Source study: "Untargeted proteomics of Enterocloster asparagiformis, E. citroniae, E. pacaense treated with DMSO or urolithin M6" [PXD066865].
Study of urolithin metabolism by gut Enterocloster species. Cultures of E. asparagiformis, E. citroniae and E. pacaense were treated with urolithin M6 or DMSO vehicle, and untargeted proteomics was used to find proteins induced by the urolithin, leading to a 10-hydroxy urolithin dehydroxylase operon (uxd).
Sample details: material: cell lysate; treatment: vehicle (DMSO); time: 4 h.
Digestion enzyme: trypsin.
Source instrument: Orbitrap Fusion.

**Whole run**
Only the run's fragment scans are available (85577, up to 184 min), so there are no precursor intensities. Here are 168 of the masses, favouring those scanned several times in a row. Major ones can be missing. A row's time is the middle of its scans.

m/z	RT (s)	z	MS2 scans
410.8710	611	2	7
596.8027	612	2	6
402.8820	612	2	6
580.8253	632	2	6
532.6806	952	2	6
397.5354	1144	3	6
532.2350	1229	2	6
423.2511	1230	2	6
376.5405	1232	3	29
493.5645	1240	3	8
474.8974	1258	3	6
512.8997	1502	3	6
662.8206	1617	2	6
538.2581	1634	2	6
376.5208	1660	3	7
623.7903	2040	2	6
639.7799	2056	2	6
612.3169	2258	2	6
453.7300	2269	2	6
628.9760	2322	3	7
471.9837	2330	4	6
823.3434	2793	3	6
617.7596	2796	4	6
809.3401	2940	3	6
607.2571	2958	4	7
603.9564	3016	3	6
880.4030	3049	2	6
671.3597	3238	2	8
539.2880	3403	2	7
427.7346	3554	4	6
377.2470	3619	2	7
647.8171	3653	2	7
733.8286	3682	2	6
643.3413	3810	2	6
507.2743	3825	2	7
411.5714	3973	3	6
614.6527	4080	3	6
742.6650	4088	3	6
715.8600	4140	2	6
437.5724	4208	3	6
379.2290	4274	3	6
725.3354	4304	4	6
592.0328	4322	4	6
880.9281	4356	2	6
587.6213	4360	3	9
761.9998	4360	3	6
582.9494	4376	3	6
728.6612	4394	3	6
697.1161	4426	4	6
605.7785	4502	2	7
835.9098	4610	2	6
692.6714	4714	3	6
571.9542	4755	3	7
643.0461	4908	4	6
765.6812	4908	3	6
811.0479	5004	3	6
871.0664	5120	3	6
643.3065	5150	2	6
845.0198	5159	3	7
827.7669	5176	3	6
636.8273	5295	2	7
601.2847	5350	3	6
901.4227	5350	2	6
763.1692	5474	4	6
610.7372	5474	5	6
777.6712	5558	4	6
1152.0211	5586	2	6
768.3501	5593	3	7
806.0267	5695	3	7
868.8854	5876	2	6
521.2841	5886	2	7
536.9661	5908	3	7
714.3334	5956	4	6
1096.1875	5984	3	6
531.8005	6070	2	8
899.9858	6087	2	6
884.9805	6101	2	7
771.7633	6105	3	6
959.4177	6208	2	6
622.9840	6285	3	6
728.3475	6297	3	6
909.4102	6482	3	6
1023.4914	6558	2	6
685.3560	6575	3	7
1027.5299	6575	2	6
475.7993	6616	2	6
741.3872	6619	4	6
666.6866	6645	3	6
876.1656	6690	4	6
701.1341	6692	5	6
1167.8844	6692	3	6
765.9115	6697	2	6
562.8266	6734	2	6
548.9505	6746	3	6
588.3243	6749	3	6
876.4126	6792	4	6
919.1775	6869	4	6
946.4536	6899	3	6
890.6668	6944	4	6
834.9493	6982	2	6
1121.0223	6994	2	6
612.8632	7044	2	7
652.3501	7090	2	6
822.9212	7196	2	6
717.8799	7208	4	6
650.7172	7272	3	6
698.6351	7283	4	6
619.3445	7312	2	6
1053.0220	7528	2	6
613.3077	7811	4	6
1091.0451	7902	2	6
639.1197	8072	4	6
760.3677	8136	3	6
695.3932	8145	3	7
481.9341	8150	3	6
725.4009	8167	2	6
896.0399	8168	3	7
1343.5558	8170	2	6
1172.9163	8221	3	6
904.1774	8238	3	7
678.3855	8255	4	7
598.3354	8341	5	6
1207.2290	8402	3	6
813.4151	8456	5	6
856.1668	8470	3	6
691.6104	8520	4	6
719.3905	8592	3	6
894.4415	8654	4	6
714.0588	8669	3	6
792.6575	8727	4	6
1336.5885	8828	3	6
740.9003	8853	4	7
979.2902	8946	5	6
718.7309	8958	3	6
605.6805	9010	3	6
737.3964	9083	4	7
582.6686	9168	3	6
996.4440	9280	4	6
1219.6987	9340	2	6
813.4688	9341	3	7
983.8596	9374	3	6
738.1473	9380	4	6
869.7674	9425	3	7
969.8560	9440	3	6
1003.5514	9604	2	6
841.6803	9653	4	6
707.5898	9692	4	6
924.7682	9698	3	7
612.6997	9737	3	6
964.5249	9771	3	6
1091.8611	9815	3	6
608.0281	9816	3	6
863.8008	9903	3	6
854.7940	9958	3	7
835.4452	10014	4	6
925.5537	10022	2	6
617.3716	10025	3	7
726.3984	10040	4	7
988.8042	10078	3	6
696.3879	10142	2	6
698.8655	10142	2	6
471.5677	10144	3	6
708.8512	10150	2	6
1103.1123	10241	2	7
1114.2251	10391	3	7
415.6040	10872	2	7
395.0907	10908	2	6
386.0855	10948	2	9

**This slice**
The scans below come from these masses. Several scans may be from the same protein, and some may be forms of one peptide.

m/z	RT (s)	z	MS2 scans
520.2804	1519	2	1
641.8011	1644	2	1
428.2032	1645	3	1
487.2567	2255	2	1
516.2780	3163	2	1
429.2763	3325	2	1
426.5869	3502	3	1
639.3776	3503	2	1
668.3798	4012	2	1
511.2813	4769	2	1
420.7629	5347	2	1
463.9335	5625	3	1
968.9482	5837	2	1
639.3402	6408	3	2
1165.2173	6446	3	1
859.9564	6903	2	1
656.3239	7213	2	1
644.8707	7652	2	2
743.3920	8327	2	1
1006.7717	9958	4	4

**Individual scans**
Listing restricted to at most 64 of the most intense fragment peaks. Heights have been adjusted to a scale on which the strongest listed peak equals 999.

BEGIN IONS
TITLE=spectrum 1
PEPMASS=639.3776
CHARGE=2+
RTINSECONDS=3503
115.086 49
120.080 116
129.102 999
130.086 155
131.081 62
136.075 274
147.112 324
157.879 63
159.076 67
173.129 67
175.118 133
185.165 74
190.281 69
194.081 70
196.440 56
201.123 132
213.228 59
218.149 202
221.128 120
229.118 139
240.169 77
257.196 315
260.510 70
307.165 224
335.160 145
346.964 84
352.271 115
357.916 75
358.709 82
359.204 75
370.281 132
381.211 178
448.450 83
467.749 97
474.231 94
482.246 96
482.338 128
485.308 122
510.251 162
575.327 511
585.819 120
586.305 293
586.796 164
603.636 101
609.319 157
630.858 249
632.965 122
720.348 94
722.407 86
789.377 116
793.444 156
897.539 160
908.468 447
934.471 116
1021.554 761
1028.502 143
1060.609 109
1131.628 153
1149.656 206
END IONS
Fragment matches: y1 +K (147.112), y2 +A (218.149), y3 +Y (381.211), y4 +E (510.251), y5 +V (609.319), y6 +L (722.407), y7 +A (793.444), y8 +D (908.468), y9 +I (1021.554), y10 +K (1149.656), y10^2+ (575.327), b2 +KK (257.196), b3 +I (370.281), b4 +D (485.308), b8 (897.539), b9 +Y (1060.609), b10 +A (1131.628), y1-18 (129.102), y1-17 (130.086), y2-17 (201.123), b2-17 (240.169), b3-18 (352.271), p-17^2+ (630.858), internal ID (229.118), imm Y (136.075)
Candidate: KKIDALVEYAK (confidence 0.99)

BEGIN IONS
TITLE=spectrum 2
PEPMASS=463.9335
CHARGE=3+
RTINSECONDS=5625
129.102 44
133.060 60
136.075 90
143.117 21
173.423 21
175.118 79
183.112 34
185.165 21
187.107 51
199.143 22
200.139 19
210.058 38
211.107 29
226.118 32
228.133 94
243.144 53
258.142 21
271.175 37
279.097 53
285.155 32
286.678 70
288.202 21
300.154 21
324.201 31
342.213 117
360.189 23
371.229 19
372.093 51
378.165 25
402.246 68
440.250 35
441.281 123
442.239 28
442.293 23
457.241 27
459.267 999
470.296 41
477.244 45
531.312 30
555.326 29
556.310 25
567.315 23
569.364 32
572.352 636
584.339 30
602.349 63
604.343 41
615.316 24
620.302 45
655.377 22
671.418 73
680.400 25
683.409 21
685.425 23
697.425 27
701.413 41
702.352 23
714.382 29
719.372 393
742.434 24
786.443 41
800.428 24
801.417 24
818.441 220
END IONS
Fragment matches: y1 +R (175.118), y2 +L (288.202), y3 +N (402.246), y4 +G (459.267), y5 +L (572.352), y5^2+ (286.678), y6 +V (671.418), y7 +D (786.443), b2 +NK (243.144), b3 +V (342.213), b4 +V (441.281), b5 +Y (604.343), b6 +D (719.372), b6^2+ (360.189), b7 +V (818.441), y2-17 (271.175), y4-17 (442.239), y5-17 (555.326), b2-17 (226.118), b3-18 (324.201), b7-18 (800.428), b7-17 (801.417), internal VV (199.143), internal NL-28 (200.139), internal NL (228.133), internal YD (279.097), internal LGN (285.155), internal VYD (378.165), imm Y (136.075)
Candidate: NKVVYDVLGNLR (confidence 0.99)

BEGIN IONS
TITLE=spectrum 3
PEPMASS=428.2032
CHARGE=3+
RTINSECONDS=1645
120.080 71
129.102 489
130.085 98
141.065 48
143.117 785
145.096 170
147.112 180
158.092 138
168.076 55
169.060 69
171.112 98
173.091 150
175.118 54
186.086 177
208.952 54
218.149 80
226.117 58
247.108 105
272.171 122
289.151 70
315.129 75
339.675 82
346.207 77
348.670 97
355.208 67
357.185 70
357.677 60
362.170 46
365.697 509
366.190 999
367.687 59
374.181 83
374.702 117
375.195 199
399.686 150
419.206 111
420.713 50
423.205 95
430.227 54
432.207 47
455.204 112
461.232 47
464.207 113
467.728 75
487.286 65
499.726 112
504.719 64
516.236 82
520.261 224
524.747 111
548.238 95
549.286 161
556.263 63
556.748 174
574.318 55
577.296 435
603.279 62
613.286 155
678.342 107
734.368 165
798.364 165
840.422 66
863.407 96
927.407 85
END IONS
Fragment matches: y1 +R (175.118), y2 +P (272.171), y3 +M[Oxidation] (419.206), y4 +H (556.263), y5 +G (613.286), y7 +GQ (798.364), y7^2+ (399.686), y8 +E (927.407), y8^2+ (464.207), y9^2+ +A (499.726), y10^2+ +N (556.748), b2 +GI (171.112), y1-17 (158.092), y3-64 (355.208), y5-64 (549.286), y7-64 (734.368), y7-64^2+ (367.687), y8-64 (863.407), y8-64^2+ (432.207), y8-18^2+ (455.204), y9-64^2+ (467.728), y10-64^2+ (524.747), y10-17^2+ (548.238), a2 (143.117), internal NAE (315.129)
Candidate: GINAEGQGHM[Oxidation]PR (confidence 0.99)

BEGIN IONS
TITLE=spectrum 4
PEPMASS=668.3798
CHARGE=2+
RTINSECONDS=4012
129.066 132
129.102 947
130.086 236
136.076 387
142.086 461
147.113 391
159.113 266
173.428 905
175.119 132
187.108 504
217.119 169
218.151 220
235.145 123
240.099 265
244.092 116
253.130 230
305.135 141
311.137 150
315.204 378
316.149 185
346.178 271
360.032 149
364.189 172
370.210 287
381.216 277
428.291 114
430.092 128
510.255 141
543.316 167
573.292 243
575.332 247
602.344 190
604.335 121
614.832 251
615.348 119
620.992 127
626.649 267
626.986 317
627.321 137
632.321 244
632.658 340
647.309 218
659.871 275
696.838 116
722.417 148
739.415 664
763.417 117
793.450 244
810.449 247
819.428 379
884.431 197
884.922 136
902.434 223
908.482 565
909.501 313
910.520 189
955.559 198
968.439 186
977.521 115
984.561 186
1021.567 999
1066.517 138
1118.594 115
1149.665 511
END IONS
Against scan 1, the neutral mass is about 58.00 Da heavier. Recurring here: scan 1's y3, y4, y6, y7, y8, y9, y10 and y10^2+. Shifted by that mass: scan 1's b2 to 315.204, b3 to 428.291, b4 to 543.316, b8 to 955.559, b9 to 1118.594.
Fragment matches: y1 +K (147.113), y2 +A (218.151), y3 +Y (381.216), y4 +E (510.255), y6 +LV (722.417), y7 +A (793.450), y8 +D (908.482), y9 +I (1021.567), y10 +K (1149.665), y10^2+ (575.332), b2 +K[Carboxymethyl]K (315.204), b3 +I (428.291), b4 +D (543.316), b8 (955.559), b9 +Y (1118.594), y1-18 (129.102), y1-17 (130.086), y3-17 (364.189), a1 (159.113), p-17^2+ (659.871), imm Y (136.076)
Candidate: K[Carboxymethyl]KIDALVEYAK (confidence 0.75)

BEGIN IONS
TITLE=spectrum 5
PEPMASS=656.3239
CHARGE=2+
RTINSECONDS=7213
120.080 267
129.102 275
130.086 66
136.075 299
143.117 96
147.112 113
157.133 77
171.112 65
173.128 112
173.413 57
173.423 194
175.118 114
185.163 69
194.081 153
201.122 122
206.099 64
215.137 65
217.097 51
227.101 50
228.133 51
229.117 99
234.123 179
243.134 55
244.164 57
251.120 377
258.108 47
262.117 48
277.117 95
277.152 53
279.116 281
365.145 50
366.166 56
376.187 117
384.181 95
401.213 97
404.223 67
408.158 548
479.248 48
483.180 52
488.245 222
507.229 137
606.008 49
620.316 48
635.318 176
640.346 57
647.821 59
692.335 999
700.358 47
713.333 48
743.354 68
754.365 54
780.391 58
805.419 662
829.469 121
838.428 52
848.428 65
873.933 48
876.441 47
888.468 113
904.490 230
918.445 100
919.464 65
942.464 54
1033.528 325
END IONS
Fragment matches: y1 +R (175.118), y3 +PE (401.213), y4 +S (488.245), y5 +F (635.318), y6 +G (692.335), y7 +L (805.419), y8 +V (904.490), y9 +E (1033.528), b2 +MF (279.116), b3 +E (408.158), b4 +V (507.229), b5 +L (620.316), a2 (251.120), internal LG-28 (143.117), internal LG (171.112), internal EV-28 (201.122), internal PE (227.101), internal EV (229.117), internal FE (277.117), internal FEV (376.187), imm F (120.080)
Candidate: MFEVLGFSPER (confidence 0.99)

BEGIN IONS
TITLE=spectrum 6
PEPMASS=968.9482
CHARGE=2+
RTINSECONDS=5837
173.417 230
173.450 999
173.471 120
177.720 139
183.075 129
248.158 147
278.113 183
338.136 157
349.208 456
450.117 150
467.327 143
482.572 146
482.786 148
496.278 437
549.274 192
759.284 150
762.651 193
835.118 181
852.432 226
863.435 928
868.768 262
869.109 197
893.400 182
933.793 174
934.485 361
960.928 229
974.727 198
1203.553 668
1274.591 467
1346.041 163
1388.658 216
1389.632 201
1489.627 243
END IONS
Fragment matches: y2 +TK (248.158), y3 +T (349.208), y4 +F (496.278), y10 (1203.553), y11 +A (1274.591), y12 +N (1388.658), b5 (549.274)
Candidate: LGYNTNASDNDYIFTTK (confidence 0.90)

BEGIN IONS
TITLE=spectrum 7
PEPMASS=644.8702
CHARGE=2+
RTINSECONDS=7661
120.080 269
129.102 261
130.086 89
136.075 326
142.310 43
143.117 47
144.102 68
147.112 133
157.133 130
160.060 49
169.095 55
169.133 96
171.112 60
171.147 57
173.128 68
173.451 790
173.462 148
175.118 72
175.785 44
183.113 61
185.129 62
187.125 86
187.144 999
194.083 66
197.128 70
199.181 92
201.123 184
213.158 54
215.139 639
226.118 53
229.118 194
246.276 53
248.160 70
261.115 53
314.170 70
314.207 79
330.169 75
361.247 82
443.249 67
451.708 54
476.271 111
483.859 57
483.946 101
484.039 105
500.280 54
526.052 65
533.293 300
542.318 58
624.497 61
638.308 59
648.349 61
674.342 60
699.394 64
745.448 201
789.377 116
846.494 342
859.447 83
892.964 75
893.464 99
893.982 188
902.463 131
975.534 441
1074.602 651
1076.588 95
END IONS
Fragment matches: y1 +K (147.112), y2 +T (248.160), y3 +I (361.247), y4 +D (476.271), y5 +G (533.293), y7 +VL (745.448), y8 +T (846.494), y9 +E (975.534), y10 +V (1074.602), b2 +TI (215.139), b3 +V (314.207), b4 +E (443.249), y1-18 (129.102), y1-17 (130.086), b2-18 (197.128), a2 (187.144), internal LG-28 (143.117), internal LG (171.112), internal TV-28 (173.128), internal TV-18 (183.113), internal TV (201.123), internal IV (213.158), internal VE (229.118)
Candidate: TIVETVLGDITK (confidence 0.99)

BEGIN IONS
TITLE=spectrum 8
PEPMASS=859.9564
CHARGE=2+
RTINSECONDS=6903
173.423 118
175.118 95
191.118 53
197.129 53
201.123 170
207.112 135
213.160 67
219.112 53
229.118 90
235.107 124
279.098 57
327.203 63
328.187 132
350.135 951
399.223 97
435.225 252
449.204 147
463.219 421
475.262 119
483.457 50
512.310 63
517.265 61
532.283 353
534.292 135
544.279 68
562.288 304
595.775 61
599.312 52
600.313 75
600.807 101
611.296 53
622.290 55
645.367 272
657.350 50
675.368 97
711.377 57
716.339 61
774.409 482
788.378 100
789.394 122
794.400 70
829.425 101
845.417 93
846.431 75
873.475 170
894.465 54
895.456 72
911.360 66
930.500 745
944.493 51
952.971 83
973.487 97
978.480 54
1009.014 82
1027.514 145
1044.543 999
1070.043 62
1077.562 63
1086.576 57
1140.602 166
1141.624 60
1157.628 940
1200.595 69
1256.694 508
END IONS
Fragment matches: y1 +R (175.118), y5 (475.262), y6 +G (532.283), y7 +L (645.367), y8 +E (774.409), y9 +V (873.475), y10 +G (930.500), y11 +N (1044.543), y12 +L (1157.628), y13 +V (1256.694), b2 +AY (235.107), b3 +D (350.135), b4 +I (463.219), b5 +V (562.288), b6 +L (675.368), b8 +NG (846.431), y11-17 (1027.514), y12-17 (1140.602), b5-18 (544.279), a2 (207.112), a4 (435.225), a5 (534.292), internal DI-28 (201.123), internal IV (213.160), internal DI (229.118), internal YD (279.098), internal VLN (327.203), internal DIV (328.187), internal GVEL (399.223)
Candidate: AYDIVLNGVELGGGSVR (confidence 0.99)

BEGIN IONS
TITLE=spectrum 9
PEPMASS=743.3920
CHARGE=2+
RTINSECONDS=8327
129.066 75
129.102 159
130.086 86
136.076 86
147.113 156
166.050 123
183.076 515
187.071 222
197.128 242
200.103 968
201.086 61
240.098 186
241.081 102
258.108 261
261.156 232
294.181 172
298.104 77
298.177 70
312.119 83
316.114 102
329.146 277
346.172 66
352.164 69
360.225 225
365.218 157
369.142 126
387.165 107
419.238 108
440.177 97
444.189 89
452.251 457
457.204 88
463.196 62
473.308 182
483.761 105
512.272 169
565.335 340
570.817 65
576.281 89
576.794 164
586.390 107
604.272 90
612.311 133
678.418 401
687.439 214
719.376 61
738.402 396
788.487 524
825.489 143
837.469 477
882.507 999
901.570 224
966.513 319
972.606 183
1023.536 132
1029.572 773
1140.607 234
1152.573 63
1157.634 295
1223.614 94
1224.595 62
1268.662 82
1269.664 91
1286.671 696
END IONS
Fragment matches: y1 +K (147.113), y2 +F (294.181), y3 +A (365.218), y4 +S (452.251), y5 +L (565.335), y6 +L (678.418), y7 +F (825.489), y8 +G (882.507), y9 +F (1029.572), y10 +Q (1157.634), y11 +E (1286.671), b2 +AQ (200.103), b3 +E (329.146), b4 +Q (457.204), b5 +F (604.272), y1-18 (129.102), y1-17 (130.086), y10-17 (1140.607), y11-18 (1268.662), b2-17 (183.076), b3-17 (312.119), b4-17 (440.177), a5 (576.281), internal QE-18 (240.098), internal QE (258.108), internal FGF (352.164), y11-18 M+1 (1269.664)
Candidate: AQEQFGFLLSAFK (confidence 0.99)

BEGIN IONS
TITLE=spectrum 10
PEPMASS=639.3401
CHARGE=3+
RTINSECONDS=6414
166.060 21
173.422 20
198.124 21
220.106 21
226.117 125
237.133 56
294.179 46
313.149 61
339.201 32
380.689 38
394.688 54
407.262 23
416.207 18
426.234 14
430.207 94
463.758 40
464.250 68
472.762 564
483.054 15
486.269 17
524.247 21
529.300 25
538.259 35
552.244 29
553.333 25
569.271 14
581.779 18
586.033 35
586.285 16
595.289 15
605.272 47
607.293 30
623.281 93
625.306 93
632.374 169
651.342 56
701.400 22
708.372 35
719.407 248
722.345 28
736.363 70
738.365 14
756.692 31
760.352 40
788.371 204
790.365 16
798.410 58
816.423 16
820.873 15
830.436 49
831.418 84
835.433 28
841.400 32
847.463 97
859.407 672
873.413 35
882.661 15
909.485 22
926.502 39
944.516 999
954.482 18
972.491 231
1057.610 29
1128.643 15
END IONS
Fragment matches: y2 +FK (294.179), y3 +L (407.262), y5 +PQ (632.374), y6 +S (719.407), y7 +Q (847.463), y8 +P (944.516), y8^2+ (472.762), y9 +L (1057.610), y9^2+ (529.300), y10 +A (1128.643), b2 +VH (237.133), b6 (625.306), b7 +Y (788.371), b7^2+ (394.688), b8 +A (859.407), b8^2+ (430.207), b9 +L (972.491), y6-18 (701.400), y7-17 (830.436), y8-18 (926.502), y8-18^2+ (463.758), y8-17^2+ (464.250), b6-18 (607.293), b8-18 (841.400), b9-18 (954.482), internal PQ-28 (198.124), internal PQ (226.117), internal PQS (313.149), internal LPQ (339.201), internal LPQS (426.234), internal PQLF (486.269), internal PQSPQ (538.259), internal PGSFY (552.244), internal PGSFYA (623.281), internal PQSPQL (651.342)
Candidate: VHPGSFYALPQSPQLFK (confidence 0.99)

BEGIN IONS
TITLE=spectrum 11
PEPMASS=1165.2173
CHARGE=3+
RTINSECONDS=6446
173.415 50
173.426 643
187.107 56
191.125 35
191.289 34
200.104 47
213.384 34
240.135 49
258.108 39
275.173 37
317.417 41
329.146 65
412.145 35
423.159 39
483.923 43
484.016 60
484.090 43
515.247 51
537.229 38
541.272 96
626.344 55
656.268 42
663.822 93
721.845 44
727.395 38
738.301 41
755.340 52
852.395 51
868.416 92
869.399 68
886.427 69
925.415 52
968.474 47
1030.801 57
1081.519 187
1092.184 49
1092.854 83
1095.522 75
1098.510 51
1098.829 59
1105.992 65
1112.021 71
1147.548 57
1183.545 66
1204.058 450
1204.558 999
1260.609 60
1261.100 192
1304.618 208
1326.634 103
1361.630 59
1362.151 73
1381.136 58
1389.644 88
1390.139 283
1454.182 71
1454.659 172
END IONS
Fragment matches: none made
Candidate: unknown

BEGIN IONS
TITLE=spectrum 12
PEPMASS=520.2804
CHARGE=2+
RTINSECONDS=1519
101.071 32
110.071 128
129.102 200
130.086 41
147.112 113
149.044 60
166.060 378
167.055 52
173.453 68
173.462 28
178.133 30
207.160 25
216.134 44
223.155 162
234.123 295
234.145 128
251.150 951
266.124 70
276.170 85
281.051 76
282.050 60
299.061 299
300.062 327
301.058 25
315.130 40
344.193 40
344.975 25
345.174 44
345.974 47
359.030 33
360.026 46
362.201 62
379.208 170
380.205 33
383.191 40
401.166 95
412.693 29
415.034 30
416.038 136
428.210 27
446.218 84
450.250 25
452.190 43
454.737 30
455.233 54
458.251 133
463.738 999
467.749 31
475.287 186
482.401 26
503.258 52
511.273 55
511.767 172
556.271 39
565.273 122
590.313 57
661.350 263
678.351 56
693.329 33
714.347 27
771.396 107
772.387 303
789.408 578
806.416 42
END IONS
Fragment matches: y1 +K (147.112), y2 +S (234.145), y3 +Q (362.201), y4 +I (475.287), y5 +D (590.313), y6 +A (661.350), y7 +Q (789.408), y8^2+ +H (463.738), b2 +IH (251.150), b3 +Q (379.208), b4 +A (450.250), b5 +D (565.273), b6 +I (678.351), b7 +Q (806.416), y1-18 (129.102), y1-17 (130.086), y2-18 (216.134), y3-18 (344.193), y3-17 (345.174), y7-18 (771.396), y7-17 (772.387), y8-18^2+ (454.737), a2 (223.155), p-18^2+ (511.273), p-17^2+ (511.767), internal HQ (266.124), internal QAD (315.130), internal QADI (428.210), internal HQAD (452.190), imm Q (101.071), imm H (110.071)
Candidate: IHQADIQSK (confidence 0.99)

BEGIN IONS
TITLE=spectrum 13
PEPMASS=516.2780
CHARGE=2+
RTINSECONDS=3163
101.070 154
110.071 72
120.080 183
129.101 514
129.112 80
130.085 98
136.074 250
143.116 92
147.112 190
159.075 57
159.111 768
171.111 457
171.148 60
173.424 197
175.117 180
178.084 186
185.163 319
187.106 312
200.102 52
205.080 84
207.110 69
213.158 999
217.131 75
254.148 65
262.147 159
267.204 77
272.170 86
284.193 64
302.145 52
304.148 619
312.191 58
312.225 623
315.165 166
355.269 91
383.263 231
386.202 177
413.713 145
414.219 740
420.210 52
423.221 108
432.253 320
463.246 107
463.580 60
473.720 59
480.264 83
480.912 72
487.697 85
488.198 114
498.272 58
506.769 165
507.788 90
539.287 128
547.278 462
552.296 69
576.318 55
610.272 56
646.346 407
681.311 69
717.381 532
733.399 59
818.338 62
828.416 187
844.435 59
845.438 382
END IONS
Fragment matches: y1 +R (175.117), y2 +S (262.147), y4 +GI (432.253), y5 +D (547.278), y6 +V (646.346), y7 +A (717.381), y8 +Q (845.438), y8^2+ (423.221), b2 +SV (187.106), b3 +Q (315.165), b4 +A (386.202), y8-17 (828.416), y8-18^2+ (414.219), a2 (159.111), imm Q (101.070), imm R (129.112)
Candidate: SVQAVDGISR (confidence 0.99)

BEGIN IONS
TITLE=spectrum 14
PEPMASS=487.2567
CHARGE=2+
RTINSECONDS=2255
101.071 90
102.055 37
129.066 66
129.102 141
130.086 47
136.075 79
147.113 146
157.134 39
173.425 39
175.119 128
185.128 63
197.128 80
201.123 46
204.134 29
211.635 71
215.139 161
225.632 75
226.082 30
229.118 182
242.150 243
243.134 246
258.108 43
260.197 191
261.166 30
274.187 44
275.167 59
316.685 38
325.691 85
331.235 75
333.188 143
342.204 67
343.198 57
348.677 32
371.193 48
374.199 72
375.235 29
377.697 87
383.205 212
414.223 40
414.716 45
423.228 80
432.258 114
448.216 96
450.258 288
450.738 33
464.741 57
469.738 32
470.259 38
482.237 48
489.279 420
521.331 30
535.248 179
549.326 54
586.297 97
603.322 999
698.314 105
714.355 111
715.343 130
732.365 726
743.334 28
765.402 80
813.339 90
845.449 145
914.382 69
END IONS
Fragment matches: y1 +R (175.119), y2 +V (274.187), y3 +T (375.235), y4 +G (432.258), y5 +G (489.279), y6 +N (603.322), y7 +E (732.365), y8 +L (845.449), y8^2+ (423.228), b2 +GA (129.066), b3 +L (242.150), b4 +E (371.193), y6-17 (586.297), y7-18 (714.355), y7-17 (715.343), y8-18^2+ (414.223), y8-17^2+ (414.716), a2 (101.071), a4 (343.198), internal AL-28 (157.134), internal AL (185.128), internal TV (201.123), internal LE-28 (215.139), internal LE (243.134), imm E (102.055)
Candidate: GALENGGTVR (confidence 0.99)

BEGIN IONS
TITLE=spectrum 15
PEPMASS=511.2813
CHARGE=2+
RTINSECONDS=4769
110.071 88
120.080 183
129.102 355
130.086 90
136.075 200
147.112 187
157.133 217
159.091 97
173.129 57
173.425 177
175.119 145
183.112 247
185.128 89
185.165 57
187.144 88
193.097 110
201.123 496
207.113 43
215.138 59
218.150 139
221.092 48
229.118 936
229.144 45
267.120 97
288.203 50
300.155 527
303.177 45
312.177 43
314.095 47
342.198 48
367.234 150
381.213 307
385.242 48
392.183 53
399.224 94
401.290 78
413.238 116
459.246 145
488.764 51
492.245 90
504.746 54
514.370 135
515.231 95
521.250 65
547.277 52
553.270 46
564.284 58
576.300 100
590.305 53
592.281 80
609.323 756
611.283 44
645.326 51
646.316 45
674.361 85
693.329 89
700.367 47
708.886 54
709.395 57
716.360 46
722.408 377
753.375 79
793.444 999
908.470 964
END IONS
Relative to scan 1, this peptide measures about 256.19 Da lighter. Shared peaks include scan 1's y1, y2, y3, y5, y6, y7 and y8. Shifted by that mass: scan 1's b4 to 229.118 (b2 here).
Fragment matches: y1 +K (147.112), y2 +A (218.150), y3 +Y (381.213), y5 +VE (609.323), y6 +L (722.408), y7 +A (793.444), y8 +D (908.470), b2 +ID (229.118), b3 +A (300.155), b4 +L (413.238), y1-18 (129.102), y1-17 (130.086), y4-18 (492.245), a2 (201.123), a4 (385.242), internal AL-28 (157.133), internal AL (185.128), internal VEY (392.183), internal DALV (399.224), imm Y (136.075)
Candidate: IDALVEYAK (confidence 0.99)

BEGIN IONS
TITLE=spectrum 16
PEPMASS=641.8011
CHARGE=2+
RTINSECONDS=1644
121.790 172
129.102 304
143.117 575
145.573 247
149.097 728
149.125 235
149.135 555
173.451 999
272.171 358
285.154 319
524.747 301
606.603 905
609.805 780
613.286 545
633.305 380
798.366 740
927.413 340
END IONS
Same neutral mass as scan 3, in a different charge state and at about the same time. Recurring here: that scan's y2, y5, y7 and y8.
Fragment matches: y2 +PR (272.171), y5 +GHM[Oxidation] (613.286), y7 +GQ (798.366), y8 +E (927.413), b3 +GIN (285.154), a2 (143.117)
Candidate: GINAEGQGHM[Oxidation]PR (confidence 0.90)

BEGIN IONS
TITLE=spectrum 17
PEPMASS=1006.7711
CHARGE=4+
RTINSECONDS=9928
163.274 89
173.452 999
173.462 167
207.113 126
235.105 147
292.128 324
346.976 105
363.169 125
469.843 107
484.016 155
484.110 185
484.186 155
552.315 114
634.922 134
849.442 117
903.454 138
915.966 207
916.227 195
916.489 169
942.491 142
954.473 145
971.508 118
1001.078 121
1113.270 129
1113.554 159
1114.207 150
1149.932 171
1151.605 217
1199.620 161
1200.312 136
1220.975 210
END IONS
Fragment matches: none made
Candidate: unassigned

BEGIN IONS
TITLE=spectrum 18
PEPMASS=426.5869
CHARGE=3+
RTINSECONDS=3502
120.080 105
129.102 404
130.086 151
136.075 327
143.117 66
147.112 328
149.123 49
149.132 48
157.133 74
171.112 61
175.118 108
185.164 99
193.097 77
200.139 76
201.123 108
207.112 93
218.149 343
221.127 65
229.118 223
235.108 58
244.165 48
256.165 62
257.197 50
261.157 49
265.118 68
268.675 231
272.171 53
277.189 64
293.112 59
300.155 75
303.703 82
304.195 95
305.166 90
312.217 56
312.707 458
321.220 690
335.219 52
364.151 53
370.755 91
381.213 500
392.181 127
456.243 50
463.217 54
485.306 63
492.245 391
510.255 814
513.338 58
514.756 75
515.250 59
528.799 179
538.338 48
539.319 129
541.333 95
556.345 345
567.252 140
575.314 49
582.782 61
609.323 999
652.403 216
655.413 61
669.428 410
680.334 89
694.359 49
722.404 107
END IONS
Same neutral mass as scan 1, in a different charge state and at about the same time. Shared peaks include that scan's b2, b4, y1, y2, y3, y4, y5 and y6.
Fragment matches: y1 +K (147.112), y2 +A (218.149), y3 +Y (381.213), y4 +E (510.255), y5 +V (609.323), y5^2+ (305.166), y6 +L (722.404), b2 +KK (257.197), b2^2+ (129.102), b4 +ID (485.306), b5 +A (556.345), b6 +L (669.428), b6^2+ (335.219), y1-17 (130.086), y2-18 (200.139), y2-17 (201.123), y4-18 (492.245), b5-18 (538.338), b5-17 (539.319), b6-17 (652.403), internal YA-28 (207.112), internal ID (229.118), internal YA (235.108), internal EY-28 (265.118), internal EY (293.112), internal IDA (300.155), internal EYA (364.151), internal VEY (392.181), internal VEYA (463.217), imm Y (136.075)
Candidate: KKIDALVEYAK (confidence 0.99)

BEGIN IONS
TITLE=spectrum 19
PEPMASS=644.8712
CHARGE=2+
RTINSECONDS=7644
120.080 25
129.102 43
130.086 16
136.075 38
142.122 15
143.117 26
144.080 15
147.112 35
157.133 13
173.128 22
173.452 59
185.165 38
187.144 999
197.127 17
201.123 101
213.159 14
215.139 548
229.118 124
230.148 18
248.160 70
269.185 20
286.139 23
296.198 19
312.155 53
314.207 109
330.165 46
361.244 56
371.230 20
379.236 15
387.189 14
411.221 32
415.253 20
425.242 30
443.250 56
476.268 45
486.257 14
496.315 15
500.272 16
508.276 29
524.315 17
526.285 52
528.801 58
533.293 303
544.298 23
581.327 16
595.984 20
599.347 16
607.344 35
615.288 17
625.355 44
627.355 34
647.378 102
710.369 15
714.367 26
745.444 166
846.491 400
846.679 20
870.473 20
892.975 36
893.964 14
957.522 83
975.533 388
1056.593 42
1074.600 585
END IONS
Same precursor as scan 7 and at about the same time. The peaks in common include scan 7's y2, y3, y4, y5, y7, y8, y9 and y10.
Fragment matches: y1 +K (147.112), y2 +T (248.160), y3 +I (361.244), y4 +D (476.268), y5 +G (533.293), y7 +VL (745.444), y8 +T (846.491), y9 +E (975.533), y10 +V (1074.600), b2 +TI (215.139), b3 +V (314.207), b4 +E (443.250), b5 +T (544.298), y1-18 (129.102), y1-17 (130.086), y2-18 (230.148), y9-18 (957.522), y10-18 (1056.593), y10-18^2+ (528.801), b2-18 (197.127), b3-18 (296.198), b4-18 (425.242), b5-18 (526.285), b6-18 (625.355), a2 (187.144), a4 (415.253), internal TV-28 (173.128), internal IV-28 (185.165), internal TV (201.123), internal IV (213.159), internal VE (229.118), internal LGD (286.139), internal VET-18 (312.155), internal VET (330.165), internal TVLG (371.230), internal GDIT (387.189)
Candidate: TIVETVLGDITK (confidence 0.99)

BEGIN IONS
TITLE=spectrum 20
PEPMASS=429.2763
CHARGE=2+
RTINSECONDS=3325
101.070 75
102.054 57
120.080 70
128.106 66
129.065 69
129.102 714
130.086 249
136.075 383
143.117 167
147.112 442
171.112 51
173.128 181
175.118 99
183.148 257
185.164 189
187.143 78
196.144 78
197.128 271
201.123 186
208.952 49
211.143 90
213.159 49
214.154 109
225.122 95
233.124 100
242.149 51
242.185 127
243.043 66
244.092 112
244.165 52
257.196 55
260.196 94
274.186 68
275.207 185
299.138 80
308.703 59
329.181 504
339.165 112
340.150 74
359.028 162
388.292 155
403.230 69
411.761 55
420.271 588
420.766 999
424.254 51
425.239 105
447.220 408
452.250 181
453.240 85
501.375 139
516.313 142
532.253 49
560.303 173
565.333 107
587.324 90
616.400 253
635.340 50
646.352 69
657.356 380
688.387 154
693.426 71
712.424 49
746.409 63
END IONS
Fragment matches: y1 +K (147.112), y2 +K (275.207), y3 +L (388.292), y4 +L (501.375), y5 +D (616.400), y5^2+ (308.703), b2 +QL (242.149), y1-18 (129.102), y1-17 (130.086), y2-18 (257.196), b2-17 (225.122), b3-18 (339.165), b3-17 (340.150), b4-18 (452.250), b5-18 (565.333), b6-18 (693.426), a1 (101.070), a2 (214.154), a3 (329.181), p-18^2+ (420.271), p-17^2+ (420.766), internal LK (242.185)
Candidate: QLDLLKK (confidence 0.99)

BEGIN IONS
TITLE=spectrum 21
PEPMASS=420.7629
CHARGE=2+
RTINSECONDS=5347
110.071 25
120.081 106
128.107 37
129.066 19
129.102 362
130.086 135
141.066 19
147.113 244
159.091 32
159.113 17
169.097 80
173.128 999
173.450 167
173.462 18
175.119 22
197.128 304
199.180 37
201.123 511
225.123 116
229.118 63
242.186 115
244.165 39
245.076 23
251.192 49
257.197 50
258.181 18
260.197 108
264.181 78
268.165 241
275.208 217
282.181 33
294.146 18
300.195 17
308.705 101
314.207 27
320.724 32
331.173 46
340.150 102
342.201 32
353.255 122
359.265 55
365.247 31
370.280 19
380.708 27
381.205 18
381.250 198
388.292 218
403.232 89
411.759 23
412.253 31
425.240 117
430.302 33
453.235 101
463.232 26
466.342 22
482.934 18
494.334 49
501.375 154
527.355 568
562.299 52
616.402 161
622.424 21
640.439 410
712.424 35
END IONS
Compared with scan 20, the neutral mass is about 17.03 Da lighter. The peaks in common include that scan's y1, y2, y3, y4, y5 and y5^2+. Shifted by that mass: scan 20's b2 to 225.123.
Fragment matches: y1 +K (147.113), y2 +K (275.208), y3 +L (388.292), y4 +L (501.375), y4^2+ (251.192), y5 +D (616.402), y5^2+ (308.705), y6^2+ +L (365.247), b2 +[Gln->pyro-Glu]-QL (225.123), b3 +D (340.150), b4 +L (453.235), y1-18 (129.102), y1-17 (130.086), y2-18 (257.197), y2-17 (258.181), y3-18 (370.280), y5-17^2+ (300.195), a2 (197.128), a4 (425.240), p-18^2+ (411.759), p-17^2+ (412.253), internal LDL (342.201)
Candidate: [Gln->pyro-Glu]-QLDLLKK (confidence 0.99)
Probably co-isolated: SIIPAVIK (2+), giving b2 (201.123), y2 (260.197), b3 (314.207), y3 (359.265), y4 (430.302), y5 (527.355), y6 (640.439)

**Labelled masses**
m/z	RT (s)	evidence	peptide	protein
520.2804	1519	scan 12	IHQADIQSK	aspS
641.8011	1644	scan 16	GINAEGQGHM[Oxidation]PR	aspS (or a close relative)
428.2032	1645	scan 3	GINAEGQGHM[Oxidation]PR	aspS (or a close relative)
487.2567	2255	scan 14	GALENGGTVR	aspS
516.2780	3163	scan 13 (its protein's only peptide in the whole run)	SVQAVDGISR	PDZ/DHR/GLGF domain protein (C0CT85) (rests on one peptide)
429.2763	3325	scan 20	QLDLLKK	aspS
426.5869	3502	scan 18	KKIDALVEYAK	aspS
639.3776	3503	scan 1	KKIDALVEYAK	aspS
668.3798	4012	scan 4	K[Carboxymethyl]KIDALVEYAK (uncertain)	aspS, if the peptide is right
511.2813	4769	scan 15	IDALVEYAK	aspS
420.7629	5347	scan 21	[Gln->pyro-Glu]-QLDLLKK	aspS
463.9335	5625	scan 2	NKVVYDVLGNLR	aspS
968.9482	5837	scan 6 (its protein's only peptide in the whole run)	LGYNTNASDNDYIFTTK	CARDB domain-containing protein (C0D9D4) (rests on one peptide)
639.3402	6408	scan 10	VHPGSFYALPQSPQLFK	aspS
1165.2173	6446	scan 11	unlabelled	-
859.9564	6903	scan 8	AYDIVLNGVELGGGSVR	aspS
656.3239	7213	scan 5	MFEVLGFSPER	aspS
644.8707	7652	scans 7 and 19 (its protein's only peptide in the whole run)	TIVETVLGDITK	O-acetyl-ADP-ribose deacetylase (A0AA41K688) (rests on one peptide)
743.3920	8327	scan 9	AQEQFGFLLSAFK	aspS
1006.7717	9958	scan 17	unlabelled	-

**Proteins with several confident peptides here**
- Scans 1, 2, 3, 5, 8, 9, 10, 12, 14, 15, 16, 18, 20 and 21: 11 peptides of Aspartate--tRNA(Asp/Asn) ligase (aspS, A0AA41K747, Enterocloster citroniae). These scans cover residues 193-209, 321-353, 406-417, 423-429 and 481-530 of its 600 residues. 1 of the peptides could also come from a close relative. Scan 4 may belong here too.